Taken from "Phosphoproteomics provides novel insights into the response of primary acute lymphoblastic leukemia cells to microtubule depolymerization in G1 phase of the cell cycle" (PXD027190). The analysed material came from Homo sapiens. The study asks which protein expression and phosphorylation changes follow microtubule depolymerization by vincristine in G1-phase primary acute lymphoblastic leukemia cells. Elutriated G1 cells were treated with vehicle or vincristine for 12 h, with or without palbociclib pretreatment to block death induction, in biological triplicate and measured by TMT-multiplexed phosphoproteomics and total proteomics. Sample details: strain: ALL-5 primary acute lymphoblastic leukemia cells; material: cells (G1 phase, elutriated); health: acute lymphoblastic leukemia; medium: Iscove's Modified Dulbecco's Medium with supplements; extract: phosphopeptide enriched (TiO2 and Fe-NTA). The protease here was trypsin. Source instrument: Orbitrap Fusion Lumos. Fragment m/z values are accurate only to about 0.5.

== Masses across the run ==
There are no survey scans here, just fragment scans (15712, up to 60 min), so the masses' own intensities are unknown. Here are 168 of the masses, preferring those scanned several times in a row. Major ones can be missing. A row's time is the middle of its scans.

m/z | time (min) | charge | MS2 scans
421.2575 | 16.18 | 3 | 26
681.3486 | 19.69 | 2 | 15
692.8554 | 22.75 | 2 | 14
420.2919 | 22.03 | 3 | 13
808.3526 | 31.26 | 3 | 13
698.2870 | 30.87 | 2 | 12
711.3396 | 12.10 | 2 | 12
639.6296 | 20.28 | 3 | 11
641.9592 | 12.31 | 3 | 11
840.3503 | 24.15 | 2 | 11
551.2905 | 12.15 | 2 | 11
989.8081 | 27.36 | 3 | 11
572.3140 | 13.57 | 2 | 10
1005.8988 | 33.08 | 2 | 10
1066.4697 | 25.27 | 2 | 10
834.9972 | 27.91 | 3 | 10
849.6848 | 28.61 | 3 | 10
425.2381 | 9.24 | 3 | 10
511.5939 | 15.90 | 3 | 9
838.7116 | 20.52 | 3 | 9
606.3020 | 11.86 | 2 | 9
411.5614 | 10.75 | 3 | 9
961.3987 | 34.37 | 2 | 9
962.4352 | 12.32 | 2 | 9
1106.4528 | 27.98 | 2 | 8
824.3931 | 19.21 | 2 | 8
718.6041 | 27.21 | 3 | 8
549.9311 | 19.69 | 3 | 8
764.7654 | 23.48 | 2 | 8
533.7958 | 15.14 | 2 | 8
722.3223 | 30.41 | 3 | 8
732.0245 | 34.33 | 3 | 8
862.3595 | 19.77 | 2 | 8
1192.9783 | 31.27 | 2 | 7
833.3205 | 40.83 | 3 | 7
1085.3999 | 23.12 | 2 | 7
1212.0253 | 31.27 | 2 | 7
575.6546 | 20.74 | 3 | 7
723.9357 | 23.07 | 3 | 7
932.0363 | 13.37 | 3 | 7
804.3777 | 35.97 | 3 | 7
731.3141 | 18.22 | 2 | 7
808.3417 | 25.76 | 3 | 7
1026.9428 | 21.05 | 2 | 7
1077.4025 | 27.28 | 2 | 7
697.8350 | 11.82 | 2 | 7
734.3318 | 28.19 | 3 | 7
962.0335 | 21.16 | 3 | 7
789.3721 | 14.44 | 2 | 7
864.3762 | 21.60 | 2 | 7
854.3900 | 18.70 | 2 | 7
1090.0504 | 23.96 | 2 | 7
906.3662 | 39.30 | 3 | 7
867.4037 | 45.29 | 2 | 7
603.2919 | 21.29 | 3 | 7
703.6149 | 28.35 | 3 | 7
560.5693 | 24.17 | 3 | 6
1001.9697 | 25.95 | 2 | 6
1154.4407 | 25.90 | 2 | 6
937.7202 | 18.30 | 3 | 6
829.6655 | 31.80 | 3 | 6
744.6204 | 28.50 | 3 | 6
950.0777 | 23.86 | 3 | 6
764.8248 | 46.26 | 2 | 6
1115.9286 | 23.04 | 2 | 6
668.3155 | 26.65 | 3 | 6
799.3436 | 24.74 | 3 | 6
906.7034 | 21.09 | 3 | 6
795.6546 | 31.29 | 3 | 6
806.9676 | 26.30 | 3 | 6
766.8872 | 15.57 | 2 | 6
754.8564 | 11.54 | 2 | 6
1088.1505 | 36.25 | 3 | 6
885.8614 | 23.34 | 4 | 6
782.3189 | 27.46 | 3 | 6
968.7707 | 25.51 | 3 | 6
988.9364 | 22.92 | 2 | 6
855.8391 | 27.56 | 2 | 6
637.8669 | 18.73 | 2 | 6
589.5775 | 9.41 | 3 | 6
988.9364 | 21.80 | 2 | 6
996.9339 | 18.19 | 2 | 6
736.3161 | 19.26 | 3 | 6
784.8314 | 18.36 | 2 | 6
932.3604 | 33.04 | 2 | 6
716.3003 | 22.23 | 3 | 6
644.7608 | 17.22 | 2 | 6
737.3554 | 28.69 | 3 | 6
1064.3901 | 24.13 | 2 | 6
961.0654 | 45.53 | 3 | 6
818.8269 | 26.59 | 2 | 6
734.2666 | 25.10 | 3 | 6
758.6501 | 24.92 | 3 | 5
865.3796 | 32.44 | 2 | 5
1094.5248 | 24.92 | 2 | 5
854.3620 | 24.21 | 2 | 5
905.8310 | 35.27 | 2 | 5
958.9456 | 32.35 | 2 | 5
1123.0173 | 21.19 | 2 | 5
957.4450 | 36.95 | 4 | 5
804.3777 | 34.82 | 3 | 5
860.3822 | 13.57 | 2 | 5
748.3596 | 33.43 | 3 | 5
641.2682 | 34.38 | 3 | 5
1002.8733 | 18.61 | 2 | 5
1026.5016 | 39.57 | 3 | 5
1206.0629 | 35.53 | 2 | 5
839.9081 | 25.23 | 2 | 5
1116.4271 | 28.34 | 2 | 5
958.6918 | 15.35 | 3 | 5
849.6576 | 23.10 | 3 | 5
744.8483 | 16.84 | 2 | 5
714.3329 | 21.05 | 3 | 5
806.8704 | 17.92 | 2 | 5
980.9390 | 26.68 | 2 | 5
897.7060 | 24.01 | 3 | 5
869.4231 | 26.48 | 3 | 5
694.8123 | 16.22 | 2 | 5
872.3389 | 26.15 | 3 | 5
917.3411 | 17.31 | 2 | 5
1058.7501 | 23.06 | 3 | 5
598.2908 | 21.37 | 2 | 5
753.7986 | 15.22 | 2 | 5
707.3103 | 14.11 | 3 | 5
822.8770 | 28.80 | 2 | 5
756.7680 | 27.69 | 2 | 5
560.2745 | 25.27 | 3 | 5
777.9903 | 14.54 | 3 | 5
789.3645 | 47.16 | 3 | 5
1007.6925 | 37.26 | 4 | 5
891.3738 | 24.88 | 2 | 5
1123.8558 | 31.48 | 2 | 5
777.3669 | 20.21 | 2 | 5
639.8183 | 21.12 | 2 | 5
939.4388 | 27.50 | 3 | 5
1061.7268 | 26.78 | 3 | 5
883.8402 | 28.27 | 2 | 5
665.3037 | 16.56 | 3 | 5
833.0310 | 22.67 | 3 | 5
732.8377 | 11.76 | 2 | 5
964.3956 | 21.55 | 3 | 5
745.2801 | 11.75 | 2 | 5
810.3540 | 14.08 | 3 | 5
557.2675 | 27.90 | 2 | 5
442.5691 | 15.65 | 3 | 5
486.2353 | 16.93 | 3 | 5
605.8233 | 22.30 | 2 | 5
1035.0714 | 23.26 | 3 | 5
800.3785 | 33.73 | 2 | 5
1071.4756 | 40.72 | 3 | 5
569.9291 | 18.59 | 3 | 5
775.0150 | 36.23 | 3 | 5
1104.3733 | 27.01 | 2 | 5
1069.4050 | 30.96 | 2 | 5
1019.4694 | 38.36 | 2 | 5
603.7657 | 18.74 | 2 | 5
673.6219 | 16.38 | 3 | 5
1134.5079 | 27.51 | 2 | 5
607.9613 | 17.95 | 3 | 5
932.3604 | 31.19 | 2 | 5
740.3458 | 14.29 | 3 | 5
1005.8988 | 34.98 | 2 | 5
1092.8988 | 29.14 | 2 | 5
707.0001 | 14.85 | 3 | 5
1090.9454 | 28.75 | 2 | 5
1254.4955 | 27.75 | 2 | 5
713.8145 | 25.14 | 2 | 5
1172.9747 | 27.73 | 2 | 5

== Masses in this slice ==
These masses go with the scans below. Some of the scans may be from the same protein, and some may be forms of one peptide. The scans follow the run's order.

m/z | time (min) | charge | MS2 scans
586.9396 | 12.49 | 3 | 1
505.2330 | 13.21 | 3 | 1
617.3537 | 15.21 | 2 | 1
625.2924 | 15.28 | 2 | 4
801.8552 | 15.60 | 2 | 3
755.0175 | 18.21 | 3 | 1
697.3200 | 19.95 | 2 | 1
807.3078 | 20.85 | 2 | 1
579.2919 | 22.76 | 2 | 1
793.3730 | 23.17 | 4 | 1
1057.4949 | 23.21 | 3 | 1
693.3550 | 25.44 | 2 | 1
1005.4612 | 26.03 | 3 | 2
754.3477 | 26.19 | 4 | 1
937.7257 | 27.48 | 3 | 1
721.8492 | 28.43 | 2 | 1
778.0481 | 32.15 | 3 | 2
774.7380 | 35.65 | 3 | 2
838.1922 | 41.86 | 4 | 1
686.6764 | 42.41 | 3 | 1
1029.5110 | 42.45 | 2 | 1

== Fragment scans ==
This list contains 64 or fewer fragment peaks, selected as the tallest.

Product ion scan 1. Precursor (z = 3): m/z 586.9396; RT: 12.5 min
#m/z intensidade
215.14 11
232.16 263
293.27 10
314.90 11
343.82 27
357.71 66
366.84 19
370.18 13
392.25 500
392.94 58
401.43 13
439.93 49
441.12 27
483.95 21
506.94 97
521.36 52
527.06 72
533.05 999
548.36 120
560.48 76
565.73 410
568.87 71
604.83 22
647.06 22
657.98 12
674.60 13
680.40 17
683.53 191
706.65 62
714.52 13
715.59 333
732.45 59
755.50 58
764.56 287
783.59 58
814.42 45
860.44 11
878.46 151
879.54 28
Top hit: (tmt)-RAGAES(ph)PTM(ox)SVDGR - 0.99
Annotated peaks: 232.16 -> y2, 533.05 -> y5, 878.46 -> y8, 439.93 -> y8(2+), 357.71 -> b5(2+), 764.56 -> b12(2+), 783.59 -> b6-H3PO4, 392.25 -> b6-H3PO4(2+), 604.83 -> b9-H2O(2+), 715.59 -> b12-H3PO4(2+), 755.50 -> b12-H2O(2+), 879.54 -> y8+i

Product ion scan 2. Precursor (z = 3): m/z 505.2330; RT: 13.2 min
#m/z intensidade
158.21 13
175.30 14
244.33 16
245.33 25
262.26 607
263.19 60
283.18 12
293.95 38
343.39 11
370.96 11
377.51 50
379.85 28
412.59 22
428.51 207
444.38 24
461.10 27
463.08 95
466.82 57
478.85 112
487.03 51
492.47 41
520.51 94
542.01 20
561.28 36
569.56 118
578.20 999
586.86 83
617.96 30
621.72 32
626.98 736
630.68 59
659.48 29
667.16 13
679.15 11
Top hit: (tmt)-ISRPGDS(ph)DDSR - 0.99
Annotated peaks: 262.26 -> y2, 377.51 -> y3, 492.47 -> y4, 659.48 -> y5, 293.95 -> b3(2+), 428.51 -> b6(2+), 626.98 -> b9(2+), 245.33 -> y2-NH3, 412.59 -> b2-H2O, 463.08 -> b7-H3PO4(2+), 520.51 -> b8-H3PO4(2+), 578.20 -> b9-H3PO4(2+), 617.96 -> b9-H2O(2+), 621.72 -> b10-H3PO4(2+), 569.56 -> b8(2+) or b3-NH3

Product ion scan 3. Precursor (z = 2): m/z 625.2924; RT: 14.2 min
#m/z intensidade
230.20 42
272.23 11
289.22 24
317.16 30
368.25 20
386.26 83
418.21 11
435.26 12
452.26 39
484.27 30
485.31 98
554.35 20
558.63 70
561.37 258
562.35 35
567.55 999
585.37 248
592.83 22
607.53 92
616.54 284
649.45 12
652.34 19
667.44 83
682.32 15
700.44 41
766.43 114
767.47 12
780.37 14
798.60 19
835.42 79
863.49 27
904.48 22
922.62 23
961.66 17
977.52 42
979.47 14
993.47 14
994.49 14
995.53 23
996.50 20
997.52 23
Top hit: (tmt)-SS(ph)VSQYNR - 0.98
Annotated peaks: 452.26 -> y3, 667.44 -> y5, 766.43 -> y6, 317.16 -> b1, 484.27 -> b2, 835.42 -> y7-H3PO4, 386.26 -> b2-H3PO4, 485.31 -> b3-H3PO4, 652.34 -> b4-H2O, 700.44 -> b5-H3PO4, 780.37 -> b5-H2O, 863.49 -> b6-H3PO4, 977.52 -> b7-H3PO4, 616.54 -> precursor-H2O(2+), 767.47 -> y6+i

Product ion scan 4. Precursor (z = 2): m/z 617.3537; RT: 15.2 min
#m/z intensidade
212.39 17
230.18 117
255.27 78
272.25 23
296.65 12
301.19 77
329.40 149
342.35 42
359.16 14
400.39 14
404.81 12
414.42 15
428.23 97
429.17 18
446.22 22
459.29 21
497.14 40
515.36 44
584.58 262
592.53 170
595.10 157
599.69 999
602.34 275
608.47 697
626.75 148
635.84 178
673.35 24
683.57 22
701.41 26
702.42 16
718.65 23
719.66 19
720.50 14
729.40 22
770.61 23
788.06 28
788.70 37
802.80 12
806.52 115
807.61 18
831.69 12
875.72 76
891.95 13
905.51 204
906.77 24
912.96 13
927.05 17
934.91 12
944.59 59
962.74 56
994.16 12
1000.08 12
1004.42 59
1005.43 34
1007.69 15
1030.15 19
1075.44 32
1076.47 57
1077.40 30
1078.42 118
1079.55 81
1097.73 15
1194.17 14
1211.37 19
Top hit: (tmt)-VVSSVSSSPR - 0.99
Annotated peaks: 272.25 -> y2, 446.22 -> y4, 806.52 -> y8, 905.51 -> y9, 329.40 -> b1, 428.23 -> b2, 602.34 -> b4, 875.72 -> b7, 962.74 -> b8, 255.27 -> y2-NH3, 342.35 -> y3-NH3, 584.58 -> b4-H2O, 683.57 -> b5-H2O, 770.61 -> b6-H2O, 944.59 -> b8-H2O, 301.19 -> a1, 608.47 -> precursor-H2O(2+), 429.17 -> b2+i, 807.61 -> y8+i

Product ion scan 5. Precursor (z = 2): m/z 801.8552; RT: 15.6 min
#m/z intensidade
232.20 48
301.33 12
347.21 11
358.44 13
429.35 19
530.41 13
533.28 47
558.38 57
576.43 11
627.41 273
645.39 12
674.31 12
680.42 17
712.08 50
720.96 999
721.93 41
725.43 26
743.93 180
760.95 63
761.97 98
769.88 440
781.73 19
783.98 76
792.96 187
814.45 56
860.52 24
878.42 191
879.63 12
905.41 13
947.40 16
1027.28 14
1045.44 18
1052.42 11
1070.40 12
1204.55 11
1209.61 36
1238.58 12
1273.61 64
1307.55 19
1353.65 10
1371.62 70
Against scan 1, this peptide measures about 156.10 Da lighter. Recurring here: scan 1's y2, y5 and y8.
Top hit: (tmt)-AGAES(ph)PTM(ox)SVDGR - 0.99
Annotated peaks: 232.20 -> y2, 347.21 -> y3, 533.28 -> y5, 878.42 -> y8, 558.38 -> b4, 725.43 -> b5, 1371.62 -> b11, 860.52 -> y8-H2O, 947.40 -> y9-H3PO4, 1204.55 -> y12-H3PO4, 627.41 -> b5-H3PO4, 905.41 -> b7-H2O, 1238.58 -> b10-H2O, 1273.61 -> b11-H3PO4, 1353.65 -> b11-H2O, 792.96 -> precursor-H2O(2+)

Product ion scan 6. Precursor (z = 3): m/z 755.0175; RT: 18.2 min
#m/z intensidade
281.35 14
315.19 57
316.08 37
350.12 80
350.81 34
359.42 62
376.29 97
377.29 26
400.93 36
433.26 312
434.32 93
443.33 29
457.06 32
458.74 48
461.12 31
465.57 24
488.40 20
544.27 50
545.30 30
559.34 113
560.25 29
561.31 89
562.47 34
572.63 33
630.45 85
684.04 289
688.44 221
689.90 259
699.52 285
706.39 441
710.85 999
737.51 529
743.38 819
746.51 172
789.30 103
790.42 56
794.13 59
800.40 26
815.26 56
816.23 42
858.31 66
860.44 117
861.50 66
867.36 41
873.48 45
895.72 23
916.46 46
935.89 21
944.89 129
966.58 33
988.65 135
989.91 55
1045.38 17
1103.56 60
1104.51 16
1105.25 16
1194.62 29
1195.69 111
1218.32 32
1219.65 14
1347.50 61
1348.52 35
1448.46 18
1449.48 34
Top hit: (tmt)-ETVETAQDDETSS(ph)QGK(tmt) - 0.60; (tmt)-ETVETAQDDETS(ph)SQGK(tmt) - 0.35
Positional isomers that this scan does not fully resolve.
Annotated peaks (top candidate): 376.29 -> y1, 433.26 -> y2, 561.31 -> y3, 815.26 -> y5, 916.46 -> y6, 458.74 -> y6(2+), 1045.38 -> y7, 737.51 -> y11(2+), 559.34 -> b3, 688.44 -> b4, 789.30 -> b5, 860.44 -> b6, 988.65 -> b7, 1103.56 -> b8, 1347.50 -> b10, 630.45 -> y4-H3PO4, 895.72 -> b15-H3PO4(2+), 377.29 -> y1+i, 434.32 -> y2+i, 560.25 -> b3+i, 562.47 -> y3+i, 790.42 -> b5+i, 861.50 -> b6+i, 1104.51 -> b8+i, 1348.52 -> b10+i

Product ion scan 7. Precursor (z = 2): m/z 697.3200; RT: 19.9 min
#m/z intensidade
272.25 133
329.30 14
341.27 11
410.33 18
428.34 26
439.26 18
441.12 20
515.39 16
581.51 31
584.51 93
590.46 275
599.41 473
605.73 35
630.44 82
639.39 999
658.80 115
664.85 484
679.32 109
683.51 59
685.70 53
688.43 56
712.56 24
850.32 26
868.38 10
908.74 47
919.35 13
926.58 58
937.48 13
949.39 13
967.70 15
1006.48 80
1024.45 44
Top hit: (tmt)-VVSS(ph)VSSS(ph)PR - 0.55; (tmt)-VVS(ph)SVSSS(ph)PR - 0.10; (tmt)-VVSS(ph)VS(ph)SSPR - 0.10; none of these - 0.25
Positional isomers that this scan does not fully resolve.
Annotated peaks (top candidate): 272.25 -> y2, 439.26 -> y3, 712.56 -> y6, 329.30 -> b1, 341.27 -> y3-H3PO4, 868.38 -> y8-H3PO4, 410.33 -> b2-H2O, 584.51 -> b4-H3PO4, 683.51 -> b5-H3PO4, 937.48 -> b7-H2O, 1024.45 -> b8-H3PO4, 688.43 -> precursor-H2O(2+)

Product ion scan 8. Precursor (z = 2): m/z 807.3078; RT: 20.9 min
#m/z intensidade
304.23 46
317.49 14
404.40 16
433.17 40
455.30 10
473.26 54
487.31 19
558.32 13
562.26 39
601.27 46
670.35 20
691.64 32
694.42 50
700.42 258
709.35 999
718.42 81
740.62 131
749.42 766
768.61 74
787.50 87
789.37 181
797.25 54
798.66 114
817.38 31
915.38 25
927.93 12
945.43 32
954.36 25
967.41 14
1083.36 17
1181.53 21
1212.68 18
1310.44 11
Top hit: (tmt)-SSS(ph)QS(ph)WEEER - 0.75; (tmt)-SS(ph)SQS(ph)WEEER - 0.10; (tmt)-S(ph)SSQS(ph)WEEER - 0.05
Positional isomers that this scan does not fully resolve.
Annotated peaks (top candidate): 304.23 -> y2, 433.17 -> y3, 562.26 -> y4, 915.38 -> y6, 1181.53 -> b7, 1310.44 -> b8, 817.38 -> y6-H3PO4, 945.43 -> y7-H3PO4, 473.26 -> b3-H3PO4, 601.27 -> b4-H3PO4, 954.36 -> b6-H3PO4, 1083.36 -> b7-H3PO4, 798.66 -> precursor-H2O(2+)

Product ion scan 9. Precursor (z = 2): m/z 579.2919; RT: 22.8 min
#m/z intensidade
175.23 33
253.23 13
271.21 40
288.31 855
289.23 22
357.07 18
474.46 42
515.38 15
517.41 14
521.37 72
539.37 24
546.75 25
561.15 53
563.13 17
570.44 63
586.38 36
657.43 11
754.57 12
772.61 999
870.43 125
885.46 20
Top hit: (tmt)-SSLS(ph)ADLR - 0.70; (tmt)-S(ph)SLSADLR - 0.15; (tmt)-SS(ph)LSADLR - 0.10
Positional isomers that this scan does not fully resolve.
Annotated peaks (top candidate): 175.23 -> y1, 288.31 -> y2, 474.46 -> y4, 517.41 -> b3, 870.43 -> b6, 271.21 -> y2-NH3, 586.38 -> b4-H3PO4, 657.43 -> b5-H3PO4, 772.61 -> b6-H3PO4, 570.44 -> precursor-H2O(2+)

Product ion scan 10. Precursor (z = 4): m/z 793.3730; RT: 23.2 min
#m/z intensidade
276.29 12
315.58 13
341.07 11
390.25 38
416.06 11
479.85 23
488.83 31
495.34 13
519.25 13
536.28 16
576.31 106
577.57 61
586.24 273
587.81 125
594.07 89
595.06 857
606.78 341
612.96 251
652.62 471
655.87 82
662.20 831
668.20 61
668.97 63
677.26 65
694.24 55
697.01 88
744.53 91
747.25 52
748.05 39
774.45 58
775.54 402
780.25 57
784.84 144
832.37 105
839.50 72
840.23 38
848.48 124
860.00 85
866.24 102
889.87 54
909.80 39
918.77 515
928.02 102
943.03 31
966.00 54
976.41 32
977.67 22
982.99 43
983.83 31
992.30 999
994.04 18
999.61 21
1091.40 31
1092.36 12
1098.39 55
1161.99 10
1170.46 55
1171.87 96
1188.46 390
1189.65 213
Top hit: (tmt)-REDSRGS(ph)LIPEGATGFPDQGNTGENTR - 0.65; (tmt)-REDS(ph)RGSLIPEGATGFPDQGNTGENTR - 0.35
Positional isomers that this scan does not fully resolve.
Annotated peaks (top candidate): 390.25 -> y3, 519.25 -> y4, 576.31 -> y5, 677.26 -> y6, 848.48 -> y8, 976.41 -> y9, 488.83 -> y9(2+), 1091.40 -> y10, 1188.46 -> y11, 595.06 -> y11(2+), 697.01 -> y13(2+), 747.25 -> y14(2+), 775.54 -> b11(2+), 839.50 -> b13(2+), 889.87 -> b14(2+), 918.77 -> b15(2+), 612.96 -> b15(3+), 992.30 -> b16(2+), 1098.39 -> b18(2+), 832.37 -> b21(3+), 928.02 -> b24(3+), 1170.46 -> y11-H2O, 943.03 -> b16-H3PO4(2+), 982.99 -> b16-H2O(2+), 1092.36 -> y10+i, 1189.65 -> y11+i

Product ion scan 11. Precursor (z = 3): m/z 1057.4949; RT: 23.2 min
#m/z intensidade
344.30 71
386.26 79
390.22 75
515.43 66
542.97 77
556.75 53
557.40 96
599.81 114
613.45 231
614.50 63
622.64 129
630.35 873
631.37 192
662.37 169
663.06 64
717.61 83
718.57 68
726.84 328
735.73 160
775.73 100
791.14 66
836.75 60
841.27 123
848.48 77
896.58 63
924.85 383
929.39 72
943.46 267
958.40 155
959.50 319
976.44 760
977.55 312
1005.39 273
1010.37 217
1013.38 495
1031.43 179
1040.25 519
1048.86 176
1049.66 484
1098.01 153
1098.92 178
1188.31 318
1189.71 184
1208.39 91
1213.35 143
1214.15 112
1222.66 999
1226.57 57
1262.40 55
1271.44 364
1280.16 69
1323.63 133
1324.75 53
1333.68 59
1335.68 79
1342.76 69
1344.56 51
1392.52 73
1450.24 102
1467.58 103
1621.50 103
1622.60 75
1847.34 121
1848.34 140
Top hit: (tmt)-REDSRGS(ph)LIPEGATGFPDQGNTGENTR - 0.60; (tmt)-REDS(ph)RGSLIPEGATGFPDQGNTGENTR - 0.35
Positional isomers that this scan does not fully resolve.
Annotated peaks (top candidate): 390.22 -> y3, 848.48 -> y8, 976.44 -> y9, 1188.31 -> y11, 1335.68 -> y12, 1392.52 -> y13, 1621.50 -> y16, 924.85 -> y18(2+), 1271.44 -> y24(2+), 929.39 -> y26(3+), 386.26 -> b1, 515.43 -> b2, 630.35 -> b3, 717.61 -> b4, 1323.63 -> b9, 775.73 -> b11(2+), 1040.25 -> b17(2+), 1098.01 -> b18(2+), 958.40 -> y9-H2O, 959.50 -> y9-NH3, 1344.56 -> y26-H3PO4(2+), 896.58 -> y26-H3PO4(3+), 556.75 -> b8-H3PO4(2+), 841.27 -> b14-H3PO4(2+), 943.46 -> b16-H3PO4(2+), 1031.43 -> b17-H2O(2+), 1048.86 -> b18-H3PO4(2+), 613.45 -> b9-H3PO4(2+) or b3-NH3, 662.37 -> b9(2+) or b10-H3PO4(2+), 631.37 -> b3+i, 977.55 -> y9+i, 1324.75 -> b9+i, 1622.60 -> y16+i

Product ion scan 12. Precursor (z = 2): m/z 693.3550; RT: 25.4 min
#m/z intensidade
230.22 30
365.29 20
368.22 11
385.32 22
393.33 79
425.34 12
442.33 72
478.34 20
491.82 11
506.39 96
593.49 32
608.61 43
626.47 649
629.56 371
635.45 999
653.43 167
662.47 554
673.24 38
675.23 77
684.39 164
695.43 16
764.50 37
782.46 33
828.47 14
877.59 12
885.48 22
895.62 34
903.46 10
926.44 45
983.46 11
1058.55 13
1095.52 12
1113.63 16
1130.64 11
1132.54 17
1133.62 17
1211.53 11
Top hit: (tmt)-YLSS(ph)PSGPLR - 0.95
Annotated peaks: 385.32 -> y3, 442.33 -> y4, 626.47 -> y6, 393.33 -> b1, 506.39 -> b2, 593.49 -> b3, 695.43 -> y7-H3PO4, 782.46 -> y8-H3PO4, 895.62 -> y9-H3PO4, 662.47 -> b4-H3PO4, 926.44 -> b6-H2O, 903.46 -> b7-H3PO4, 1113.63 -> b9-H3PO4, 365.29 -> a1, 684.39 -> precursor-H2O(2+)

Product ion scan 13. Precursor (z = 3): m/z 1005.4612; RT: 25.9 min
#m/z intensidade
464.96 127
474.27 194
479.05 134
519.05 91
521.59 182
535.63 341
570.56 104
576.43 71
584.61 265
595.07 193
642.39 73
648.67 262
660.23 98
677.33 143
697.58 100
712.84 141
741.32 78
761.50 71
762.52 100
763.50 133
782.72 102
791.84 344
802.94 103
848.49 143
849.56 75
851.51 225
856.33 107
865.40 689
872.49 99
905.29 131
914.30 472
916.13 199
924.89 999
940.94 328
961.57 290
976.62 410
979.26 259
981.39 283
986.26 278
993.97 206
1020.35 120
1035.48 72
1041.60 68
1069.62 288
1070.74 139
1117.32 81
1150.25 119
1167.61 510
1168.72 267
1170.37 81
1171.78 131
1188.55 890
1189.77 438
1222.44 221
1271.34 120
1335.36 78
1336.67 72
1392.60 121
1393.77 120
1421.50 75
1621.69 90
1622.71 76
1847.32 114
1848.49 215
Top hit: (tmt)-EDSRGS(ph)LIPEGATGFPDQGNTGENTR - 0.60; (tmt)-EDS(ph)RGSLIPEGATGFPDQGNTGENTR - 0.40
Positional isomers that this scan does not fully resolve.
Annotated peaks (top candidate): 576.43 -> y5, 677.33 -> y6, 848.49 -> y8, 976.62 -> y9, 1188.55 -> y11, 595.07 -> y11(2+), 1392.60 -> y13, 782.72 -> y15(2+), 1621.69 -> y16, 924.89 -> y18(2+), 981.39 -> y19(2+), 1271.34 -> y24(2+), 474.27 -> b2, 1167.61 -> b8, 584.61 -> b8(2+), 761.50 -> b12(2+), 914.30 -> b15(2+), 1020.35 -> b17(2+), 1222.44 -> y24-H3PO4(2+), 479.05 -> b7-H3PO4(2+), 1069.62 -> b8-H3PO4, 535.63 -> b8-H3PO4(2+), 648.67 -> b10-H3PO4(2+), 712.84 -> b12-H3PO4(2+), 791.84 -> b14-H3PO4(2+), 865.40 -> b15-H3PO4(2+), 1035.48 -> b18-H3PO4(2+), 519.05 -> y4 or b7-H2O(2+), 849.56 -> y8+i, 1070.74 -> b8-H3PO4+i, 1168.72 -> b8+i

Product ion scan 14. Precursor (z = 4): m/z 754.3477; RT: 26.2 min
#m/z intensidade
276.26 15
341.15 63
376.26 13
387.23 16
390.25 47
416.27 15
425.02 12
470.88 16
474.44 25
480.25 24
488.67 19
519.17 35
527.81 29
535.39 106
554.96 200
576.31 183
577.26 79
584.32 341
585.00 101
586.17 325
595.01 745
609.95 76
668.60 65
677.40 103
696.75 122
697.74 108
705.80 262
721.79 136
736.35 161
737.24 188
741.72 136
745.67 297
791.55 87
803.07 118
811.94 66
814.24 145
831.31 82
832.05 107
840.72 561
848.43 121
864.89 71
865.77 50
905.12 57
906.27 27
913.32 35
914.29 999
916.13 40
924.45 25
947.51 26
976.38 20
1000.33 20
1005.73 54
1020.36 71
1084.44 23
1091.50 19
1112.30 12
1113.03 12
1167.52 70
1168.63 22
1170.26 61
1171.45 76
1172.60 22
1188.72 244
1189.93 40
Top hit: (tmt)-EDSRGS(ph)LIPEGATGFPDQGNTGENTR - 0.60; (tmt)-EDS(ph)RGSLIPEGATGFPDQGNTGENTR - 0.35
Positional isomers that this scan does not fully resolve.
Annotated peaks (top candidate): 276.26 -> y2, 390.25 -> y3, 576.31 -> y5, 677.40 -> y6, 848.43 -> y8, 976.38 -> y9, 1091.50 -> y10, 1188.72 -> y11, 595.01 -> y11(2+), 668.60 -> y12(2+), 696.75 -> y13(2+), 474.44 -> b2, 527.81 -> b7(2+), 1167.52 -> b8, 584.32 -> b8(2+), 840.72 -> b14(2+), 914.29 -> b15(2+), 535.39 -> b8-H3PO4(2+), 864.89 -> b15-H3PO4(2+), 905.12 -> b15-H2O(2+), 791.55 -> b14-H3PO4(2+) or y7, 803.07 -> b13-H2O(2+) or y16-NH3(2+), 577.26 -> y5+i, 1168.63 -> b8+i

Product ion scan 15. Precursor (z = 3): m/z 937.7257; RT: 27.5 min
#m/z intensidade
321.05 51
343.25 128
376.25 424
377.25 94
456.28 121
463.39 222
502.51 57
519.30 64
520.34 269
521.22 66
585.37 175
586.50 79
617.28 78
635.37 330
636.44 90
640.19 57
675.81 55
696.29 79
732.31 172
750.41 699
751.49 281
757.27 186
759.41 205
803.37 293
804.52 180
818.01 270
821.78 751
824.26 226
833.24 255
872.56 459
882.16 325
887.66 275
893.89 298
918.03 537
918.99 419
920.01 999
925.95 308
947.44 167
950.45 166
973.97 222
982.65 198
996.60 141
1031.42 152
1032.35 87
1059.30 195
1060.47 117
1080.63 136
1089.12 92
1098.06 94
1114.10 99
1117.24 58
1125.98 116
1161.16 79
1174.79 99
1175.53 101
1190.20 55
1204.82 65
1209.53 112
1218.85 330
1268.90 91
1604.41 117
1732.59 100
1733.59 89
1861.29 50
Top hit: (tmt)-ILEGDNGMDS(ph)DM(ox)EEEADDGSK(tmt) - 0.65; (tmt)-ILEGDNGM(ox)DS(ph)DMEEEADDGSK(tmt) - 0.35
Positional isomers that this scan does not fully resolve.
Annotated peaks (top candidate): 376.25 -> y1, 463.39 -> y2, 520.34 -> y3, 635.37 -> y4, 750.41 -> y5, 821.78 -> y6, 950.45 -> y7, 1114.10 -> y18(2+), 343.25 -> b1, 456.28 -> b2, 585.37 -> b3, 757.27 -> b5, 1059.30 -> b8, 1732.59 -> b13, 1031.42 -> b16(2+), 1089.12 -> b17(2+), 1218.85 -> b20(2+), 502.51 -> y3-H2O, 617.28 -> y4-H2O, 732.31 -> y5-H2O, 803.37 -> y6-H2O, 818.01 -> b13-H3PO4(2+), 882.16 -> b14-H3PO4(2+), 982.65 -> b16-H3PO4(2+), 1125.98 -> b19-H3PO4(2+), 1209.53 -> b20-H2O(2+), 1174.79 -> b19(2+) or b9, 377.25 -> y1+i, 521.22 -> y3+i, 586.50 -> b3+i, 636.44 -> y4+i, 751.49 -> y5+i, 804.52 -> y6-H2O+i, 1060.47 -> b8+i, 1733.59 -> b13+i

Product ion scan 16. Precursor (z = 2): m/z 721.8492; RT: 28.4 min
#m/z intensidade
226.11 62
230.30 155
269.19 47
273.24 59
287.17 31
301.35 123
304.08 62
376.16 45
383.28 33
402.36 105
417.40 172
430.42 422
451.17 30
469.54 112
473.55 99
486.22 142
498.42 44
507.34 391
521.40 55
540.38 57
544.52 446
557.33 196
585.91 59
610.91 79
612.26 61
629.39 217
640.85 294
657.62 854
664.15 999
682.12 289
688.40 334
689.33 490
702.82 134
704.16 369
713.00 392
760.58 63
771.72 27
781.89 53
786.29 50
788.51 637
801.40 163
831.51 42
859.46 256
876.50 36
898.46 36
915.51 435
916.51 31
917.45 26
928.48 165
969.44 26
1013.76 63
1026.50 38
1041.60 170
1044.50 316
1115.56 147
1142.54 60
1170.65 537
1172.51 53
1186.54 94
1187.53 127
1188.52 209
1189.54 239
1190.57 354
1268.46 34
Top hit: (tmt)-AENIMAS(ph)LER - 0.99
Annotated peaks: 417.40 -> y3, 786.29 -> y6, 1013.76 -> y8, 507.34 -> y8(2+), 1142.54 -> y9, 301.35 -> b1, 430.42 -> b2, 544.52 -> b3, 657.62 -> b4, 788.51 -> b5, 859.46 -> b6, 1026.50 -> b7, 287.17 -> y2-NH3, 486.22 -> y4-H3PO4, 557.33 -> y5-H3PO4, 688.40 -> y6-H3PO4, 801.40 -> y7-H3PO4, 915.51 -> y8-H3PO4, 1044.50 -> y9-H3PO4, 771.72 -> b5-NH3, 928.48 -> b7-H3PO4, 1041.60 -> b8-H3PO4, 1170.65 -> b9-H3PO4, 273.24 -> a1, 402.36 -> a2, 629.39 -> a4, 760.58 -> a5, 831.51 -> a6, 713.00 -> precursor-H2O(2+), 916.51 -> y8-H3PO4+i

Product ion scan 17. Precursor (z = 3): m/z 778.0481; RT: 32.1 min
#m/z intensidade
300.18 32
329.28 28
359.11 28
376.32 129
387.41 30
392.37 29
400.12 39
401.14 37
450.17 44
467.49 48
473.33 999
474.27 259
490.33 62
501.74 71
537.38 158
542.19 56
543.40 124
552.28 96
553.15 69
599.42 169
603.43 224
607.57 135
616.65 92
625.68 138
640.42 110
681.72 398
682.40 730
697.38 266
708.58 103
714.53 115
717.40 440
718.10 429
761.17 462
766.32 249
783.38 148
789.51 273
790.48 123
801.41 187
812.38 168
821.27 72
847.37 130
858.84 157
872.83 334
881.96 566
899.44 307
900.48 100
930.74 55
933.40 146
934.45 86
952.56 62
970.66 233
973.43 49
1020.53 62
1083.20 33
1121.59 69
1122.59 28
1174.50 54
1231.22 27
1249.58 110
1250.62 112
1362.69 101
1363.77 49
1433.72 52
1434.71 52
Top hit: (tmt)-EMLWGSSTQLASDGS(ph)PK(tmt) - 0.99
Annotated peaks: 376.32 -> y1, 473.33 -> y2, 640.42 -> y3, 697.38 -> y4, 812.38 -> y5, 899.44 -> y6, 450.17 -> y6(2+), 359.11 -> b1, 490.33 -> b2, 603.43 -> b3, 789.51 -> b4, 933.40 -> b6, 1020.53 -> b7, 1121.59 -> b8, 1249.58 -> b9, 625.68 -> b9(2+), 1362.69 -> b10, 681.72 -> b10(2+), 1433.72 -> b11, 717.40 -> b11(2+), 761.17 -> b12(2+), 847.37 -> b14(2+), 599.42 -> y4-H3PO4, 300.18 -> y4-H3PO4(2+), 714.53 -> y5-H3PO4, 801.41 -> y6-H3PO4, 952.56 -> y7-H2O, 552.28 -> b8-H2O(2+), 708.58 -> b11-H2O(2+), 474.27 -> y2+i, 790.48 -> b4+i, 900.48 -> y6+i, 934.45 -> b6+i, 1122.59 -> b8+i, 1363.77 -> b10+i, 1434.71 -> b11+i

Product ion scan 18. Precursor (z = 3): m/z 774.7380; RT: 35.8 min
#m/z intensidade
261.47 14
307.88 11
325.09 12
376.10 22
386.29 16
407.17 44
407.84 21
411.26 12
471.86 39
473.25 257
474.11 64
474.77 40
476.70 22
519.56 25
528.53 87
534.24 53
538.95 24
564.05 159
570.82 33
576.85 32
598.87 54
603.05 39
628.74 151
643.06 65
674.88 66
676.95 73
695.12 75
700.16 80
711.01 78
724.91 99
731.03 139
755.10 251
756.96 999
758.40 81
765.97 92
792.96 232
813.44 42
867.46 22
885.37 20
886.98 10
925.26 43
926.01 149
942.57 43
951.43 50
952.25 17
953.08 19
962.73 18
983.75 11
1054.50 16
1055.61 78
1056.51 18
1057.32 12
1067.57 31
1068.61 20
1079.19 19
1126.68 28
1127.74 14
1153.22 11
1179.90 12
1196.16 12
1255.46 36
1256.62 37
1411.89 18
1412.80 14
Top hit: (tmt)-SVNEILGLAESS(ph)PNEPK(tmt) - 0.80; (tmt)-SVNEILGLAES(ph)SPNEPK(tmt) - 0.20
Positional isomers that this scan does not fully resolve.
Annotated peaks (top candidate): 376.10 -> y1, 473.25 -> y2, 813.44 -> y5, 407.17 -> y5(2+), 1067.57 -> y7, 534.24 -> y7(2+), 598.87 -> y8(2+), 885.37 -> b6, 942.57 -> b7, 1055.61 -> b8, 528.53 -> b8(2+), 1126.68 -> b9, 564.05 -> b9(2+), 628.74 -> b10(2+), 867.46 -> b6-H2O, 519.56 -> b8-H2O(2+), 1411.89 -> b12-H3PO4, 755.10 -> b13-H3PO4(2+), 474.11 -> y2+i, 1056.51 -> b8+i, 1068.61 -> y7+i, 1127.74 -> b9+i, 1412.80 -> b12-H3PO4+i

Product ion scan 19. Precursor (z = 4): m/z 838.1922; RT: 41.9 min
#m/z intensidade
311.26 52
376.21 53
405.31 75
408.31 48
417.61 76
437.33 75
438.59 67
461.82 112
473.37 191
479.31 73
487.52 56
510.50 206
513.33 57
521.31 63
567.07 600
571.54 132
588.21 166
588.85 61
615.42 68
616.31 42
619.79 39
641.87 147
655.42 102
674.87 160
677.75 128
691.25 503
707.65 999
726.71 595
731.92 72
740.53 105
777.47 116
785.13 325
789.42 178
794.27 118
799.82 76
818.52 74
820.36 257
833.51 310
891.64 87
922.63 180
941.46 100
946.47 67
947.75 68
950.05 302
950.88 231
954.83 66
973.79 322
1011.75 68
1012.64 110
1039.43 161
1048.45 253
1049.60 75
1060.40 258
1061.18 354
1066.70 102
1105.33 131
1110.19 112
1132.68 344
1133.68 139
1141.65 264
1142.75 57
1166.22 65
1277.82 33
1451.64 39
Top hit: (tmt)-TIS(ph)PPPAPAPAAAPLPC(cam)GPTETIPSFLLTR - 0.85; none of these - 0.15
Annotated peaks: 833.51 -> y7, 946.47 -> y8, 588.85 -> y10(2+), 1277.82 -> y11, 950.05 -> y17(2+), 1105.33 -> y21(2+), 973.79 -> b7, 1141.65 -> b9, 655.42 -> b11(2+), 1451.64 -> b13, 726.71 -> b13(2+), 513.33 -> b3-H3PO4, 707.65 -> b5-H3PO4, 777.47 -> a5, 1142.75 -> b9+i

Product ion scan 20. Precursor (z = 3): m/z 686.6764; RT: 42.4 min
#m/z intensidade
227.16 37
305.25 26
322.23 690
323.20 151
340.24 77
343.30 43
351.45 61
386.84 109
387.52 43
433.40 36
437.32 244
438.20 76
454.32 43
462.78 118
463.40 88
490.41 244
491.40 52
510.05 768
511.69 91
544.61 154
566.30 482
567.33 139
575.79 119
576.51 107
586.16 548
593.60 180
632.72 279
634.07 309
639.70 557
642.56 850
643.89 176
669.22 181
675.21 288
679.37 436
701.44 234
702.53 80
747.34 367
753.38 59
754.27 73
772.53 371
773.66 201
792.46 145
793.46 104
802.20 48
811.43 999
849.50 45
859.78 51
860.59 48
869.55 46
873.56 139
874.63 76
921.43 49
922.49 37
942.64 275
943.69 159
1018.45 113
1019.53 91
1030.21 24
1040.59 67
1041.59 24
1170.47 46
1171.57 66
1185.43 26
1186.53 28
Top hit: (tmt)-LFPNATS(ph)PELLEDFR - 0.99
Annotated peaks: 322.23 -> y2, 437.32 -> y3, 566.30 -> y4, 679.37 -> y5, 340.24 -> y5(2+), 792.46 -> y6, 921.43 -> y7, 1018.45 -> y8, 510.05 -> y8(2+), 1185.43 -> y9, 593.60 -> y9(2+), 643.89 -> y10(2+), 343.30 -> b1, 490.41 -> b2, 701.44 -> b4, 772.53 -> b5, 386.84 -> b5(2+), 873.56 -> b6, 1040.59 -> b7, 634.07 -> b9(2+), 747.34 -> b11(2+), 811.43 -> b12(2+), 305.25 -> y2-NH3, 544.61 -> y9-H3PO4(2+), 849.50 -> y14-H2O(2+), 942.64 -> b14(2+) or b7-H3PO4, 438.20 -> y3+i, 491.40 -> b2+i, 567.33 -> y4+i, 702.53 -> b4+i, 773.66 -> b5+i, 874.63 -> b6+i, 922.49 -> y7+i, 1019.53 -> y8+i, 1041.59 -> b7+i

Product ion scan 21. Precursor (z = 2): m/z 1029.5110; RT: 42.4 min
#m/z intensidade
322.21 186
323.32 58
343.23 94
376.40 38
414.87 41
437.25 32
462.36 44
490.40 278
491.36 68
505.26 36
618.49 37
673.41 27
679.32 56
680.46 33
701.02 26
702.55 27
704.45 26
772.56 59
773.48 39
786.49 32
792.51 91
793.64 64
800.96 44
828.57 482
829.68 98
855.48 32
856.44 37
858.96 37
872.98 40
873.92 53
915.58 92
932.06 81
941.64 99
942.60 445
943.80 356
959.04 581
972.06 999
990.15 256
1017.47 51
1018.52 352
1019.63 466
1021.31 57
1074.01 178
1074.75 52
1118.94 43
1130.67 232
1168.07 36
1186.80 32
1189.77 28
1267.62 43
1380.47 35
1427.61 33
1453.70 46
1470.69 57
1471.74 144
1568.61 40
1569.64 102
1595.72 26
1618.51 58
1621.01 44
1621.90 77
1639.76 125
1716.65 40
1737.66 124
Same neutral mass as scan 20, at another charge and at about the same time. The peaks in common include that scan's b1, b2, b5, y2, y3, y5, y6 and y8.
Top hit: (tmt)-LFPNATS(ph)PELLEDFR - 0.98
Annotated peaks: 322.21 -> y2, 437.25 -> y3, 679.32 -> y5, 792.51 -> y6, 1018.52 -> y8, 1471.74 -> y12, 343.23 -> b1, 490.40 -> b2, 772.56 -> b5, 1621.90 -> b12, 1453.70 -> y12-H2O, 1470.69 -> y13-H3PO4, 855.48 -> b6-H2O, 856.44 -> b6-NH3, 942.60 -> b7-H3PO4, 462.36 -> a2, 673.41 -> a4, 491.36 -> b2+i

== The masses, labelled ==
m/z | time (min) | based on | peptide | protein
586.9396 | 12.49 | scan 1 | (tmt)-RAGAES(ph)PTM(ox)SVDGR | ZNF217
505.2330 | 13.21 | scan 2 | (tmt)-ISRPGDS(ph)DDSR | HNRNPL
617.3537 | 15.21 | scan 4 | (tmt)-VVSSVSSSPR | KDM5A
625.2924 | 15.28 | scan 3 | (tmt)-SS(ph)VSQYNR | DOCK11
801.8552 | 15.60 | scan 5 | (tmt)-AGAES(ph)PTM(ox)SVDGR | ZNF217
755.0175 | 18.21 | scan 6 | (tmt)-ETVETAQDDETSS(ph)QGK(tmt) (site uncertain) | DOCK11
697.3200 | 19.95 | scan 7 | (tmt)-VVSS(ph)VSSS(ph)PR (uncertain) | KDM5A, if the peptide is right
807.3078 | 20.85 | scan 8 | (tmt)-SSS(ph)QS(ph)WEEER (site uncertain) | AKNA
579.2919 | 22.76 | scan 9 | (tmt)-SSLS(ph)ADLR (site uncertain) | AKNA
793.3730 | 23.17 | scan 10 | (tmt)-REDSRGS(ph)LIPEGATGFPDQGNTGENTR (site uncertain) | DOCK11
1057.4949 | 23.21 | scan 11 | (tmt)-REDSRGS(ph)LIPEGATGFPDQGNTGENTR (site uncertain) | DOCK11
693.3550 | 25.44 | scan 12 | (tmt)-YLSS(ph)PSGPLR | AKNA
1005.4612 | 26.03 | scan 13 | (tmt)-EDSRGS(ph)LIPEGATGFPDQGNTGENTR (site uncertain) | DOCK11
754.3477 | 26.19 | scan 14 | (tmt)-EDSRGS(ph)LIPEGATGFPDQGNTGENTR (site uncertain) | DOCK11
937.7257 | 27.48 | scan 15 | (tmt)-ILEGDNGMDS(ph)DM(ox)EEEADDGSK(tmt) (site uncertain) | CAAP1
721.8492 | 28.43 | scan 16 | (tmt)-AENIMAS(ph)LER | DOCK11
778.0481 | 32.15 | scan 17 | (tmt)-EMLWGSSTQLASDGS(ph)PK(tmt) | DOCK11
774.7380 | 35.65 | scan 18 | (tmt)-SVNEILGLAESS(ph)PNEPK(tmt) (site uncertain) | CAAP1
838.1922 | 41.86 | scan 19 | (tmt)-TIS(ph)PPPAPAPAAAPLPC(cam)GPTETIPSFLLTR | AKNA
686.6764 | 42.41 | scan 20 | (tmt)-LFPNATS(ph)PELLEDFR | AKNA
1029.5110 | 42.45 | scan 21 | (tmt)-LFPNATS(ph)PELLEDFR | AKNA

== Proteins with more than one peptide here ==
- Scans 1 and 5: 2 peptides of Zinc finger protein 217 (ZNF217, O75362). These scans cover residues 402-415 of its 1048 residues.
- Scans 3, 6, 10, 11, 13, 14, 16 and 17: 6 peptides of Dedicator of cytokinesis protein 11 (DOCK11, Q5JSL3). These scans cover residues 284-309, 426-442, 1234-1260 and 1266-1273 of its 2073 residues.
- Scans 8, 9, 12, 19, 20 and 21: 5 peptides of Microtubule organization protein AKNA (AKNA, Q7Z591). These scans cover residues 36-60, 994-1003, 1041-1070 and 1421-1428 of its 1439 residues.
- Scans 15 and 18: 2 peptides of Caspase activity and apoptosis inhibitor 1 (CAAP1, Q9H8G2). These scans cover residues 194-214 and 301-317 of its 361 residues.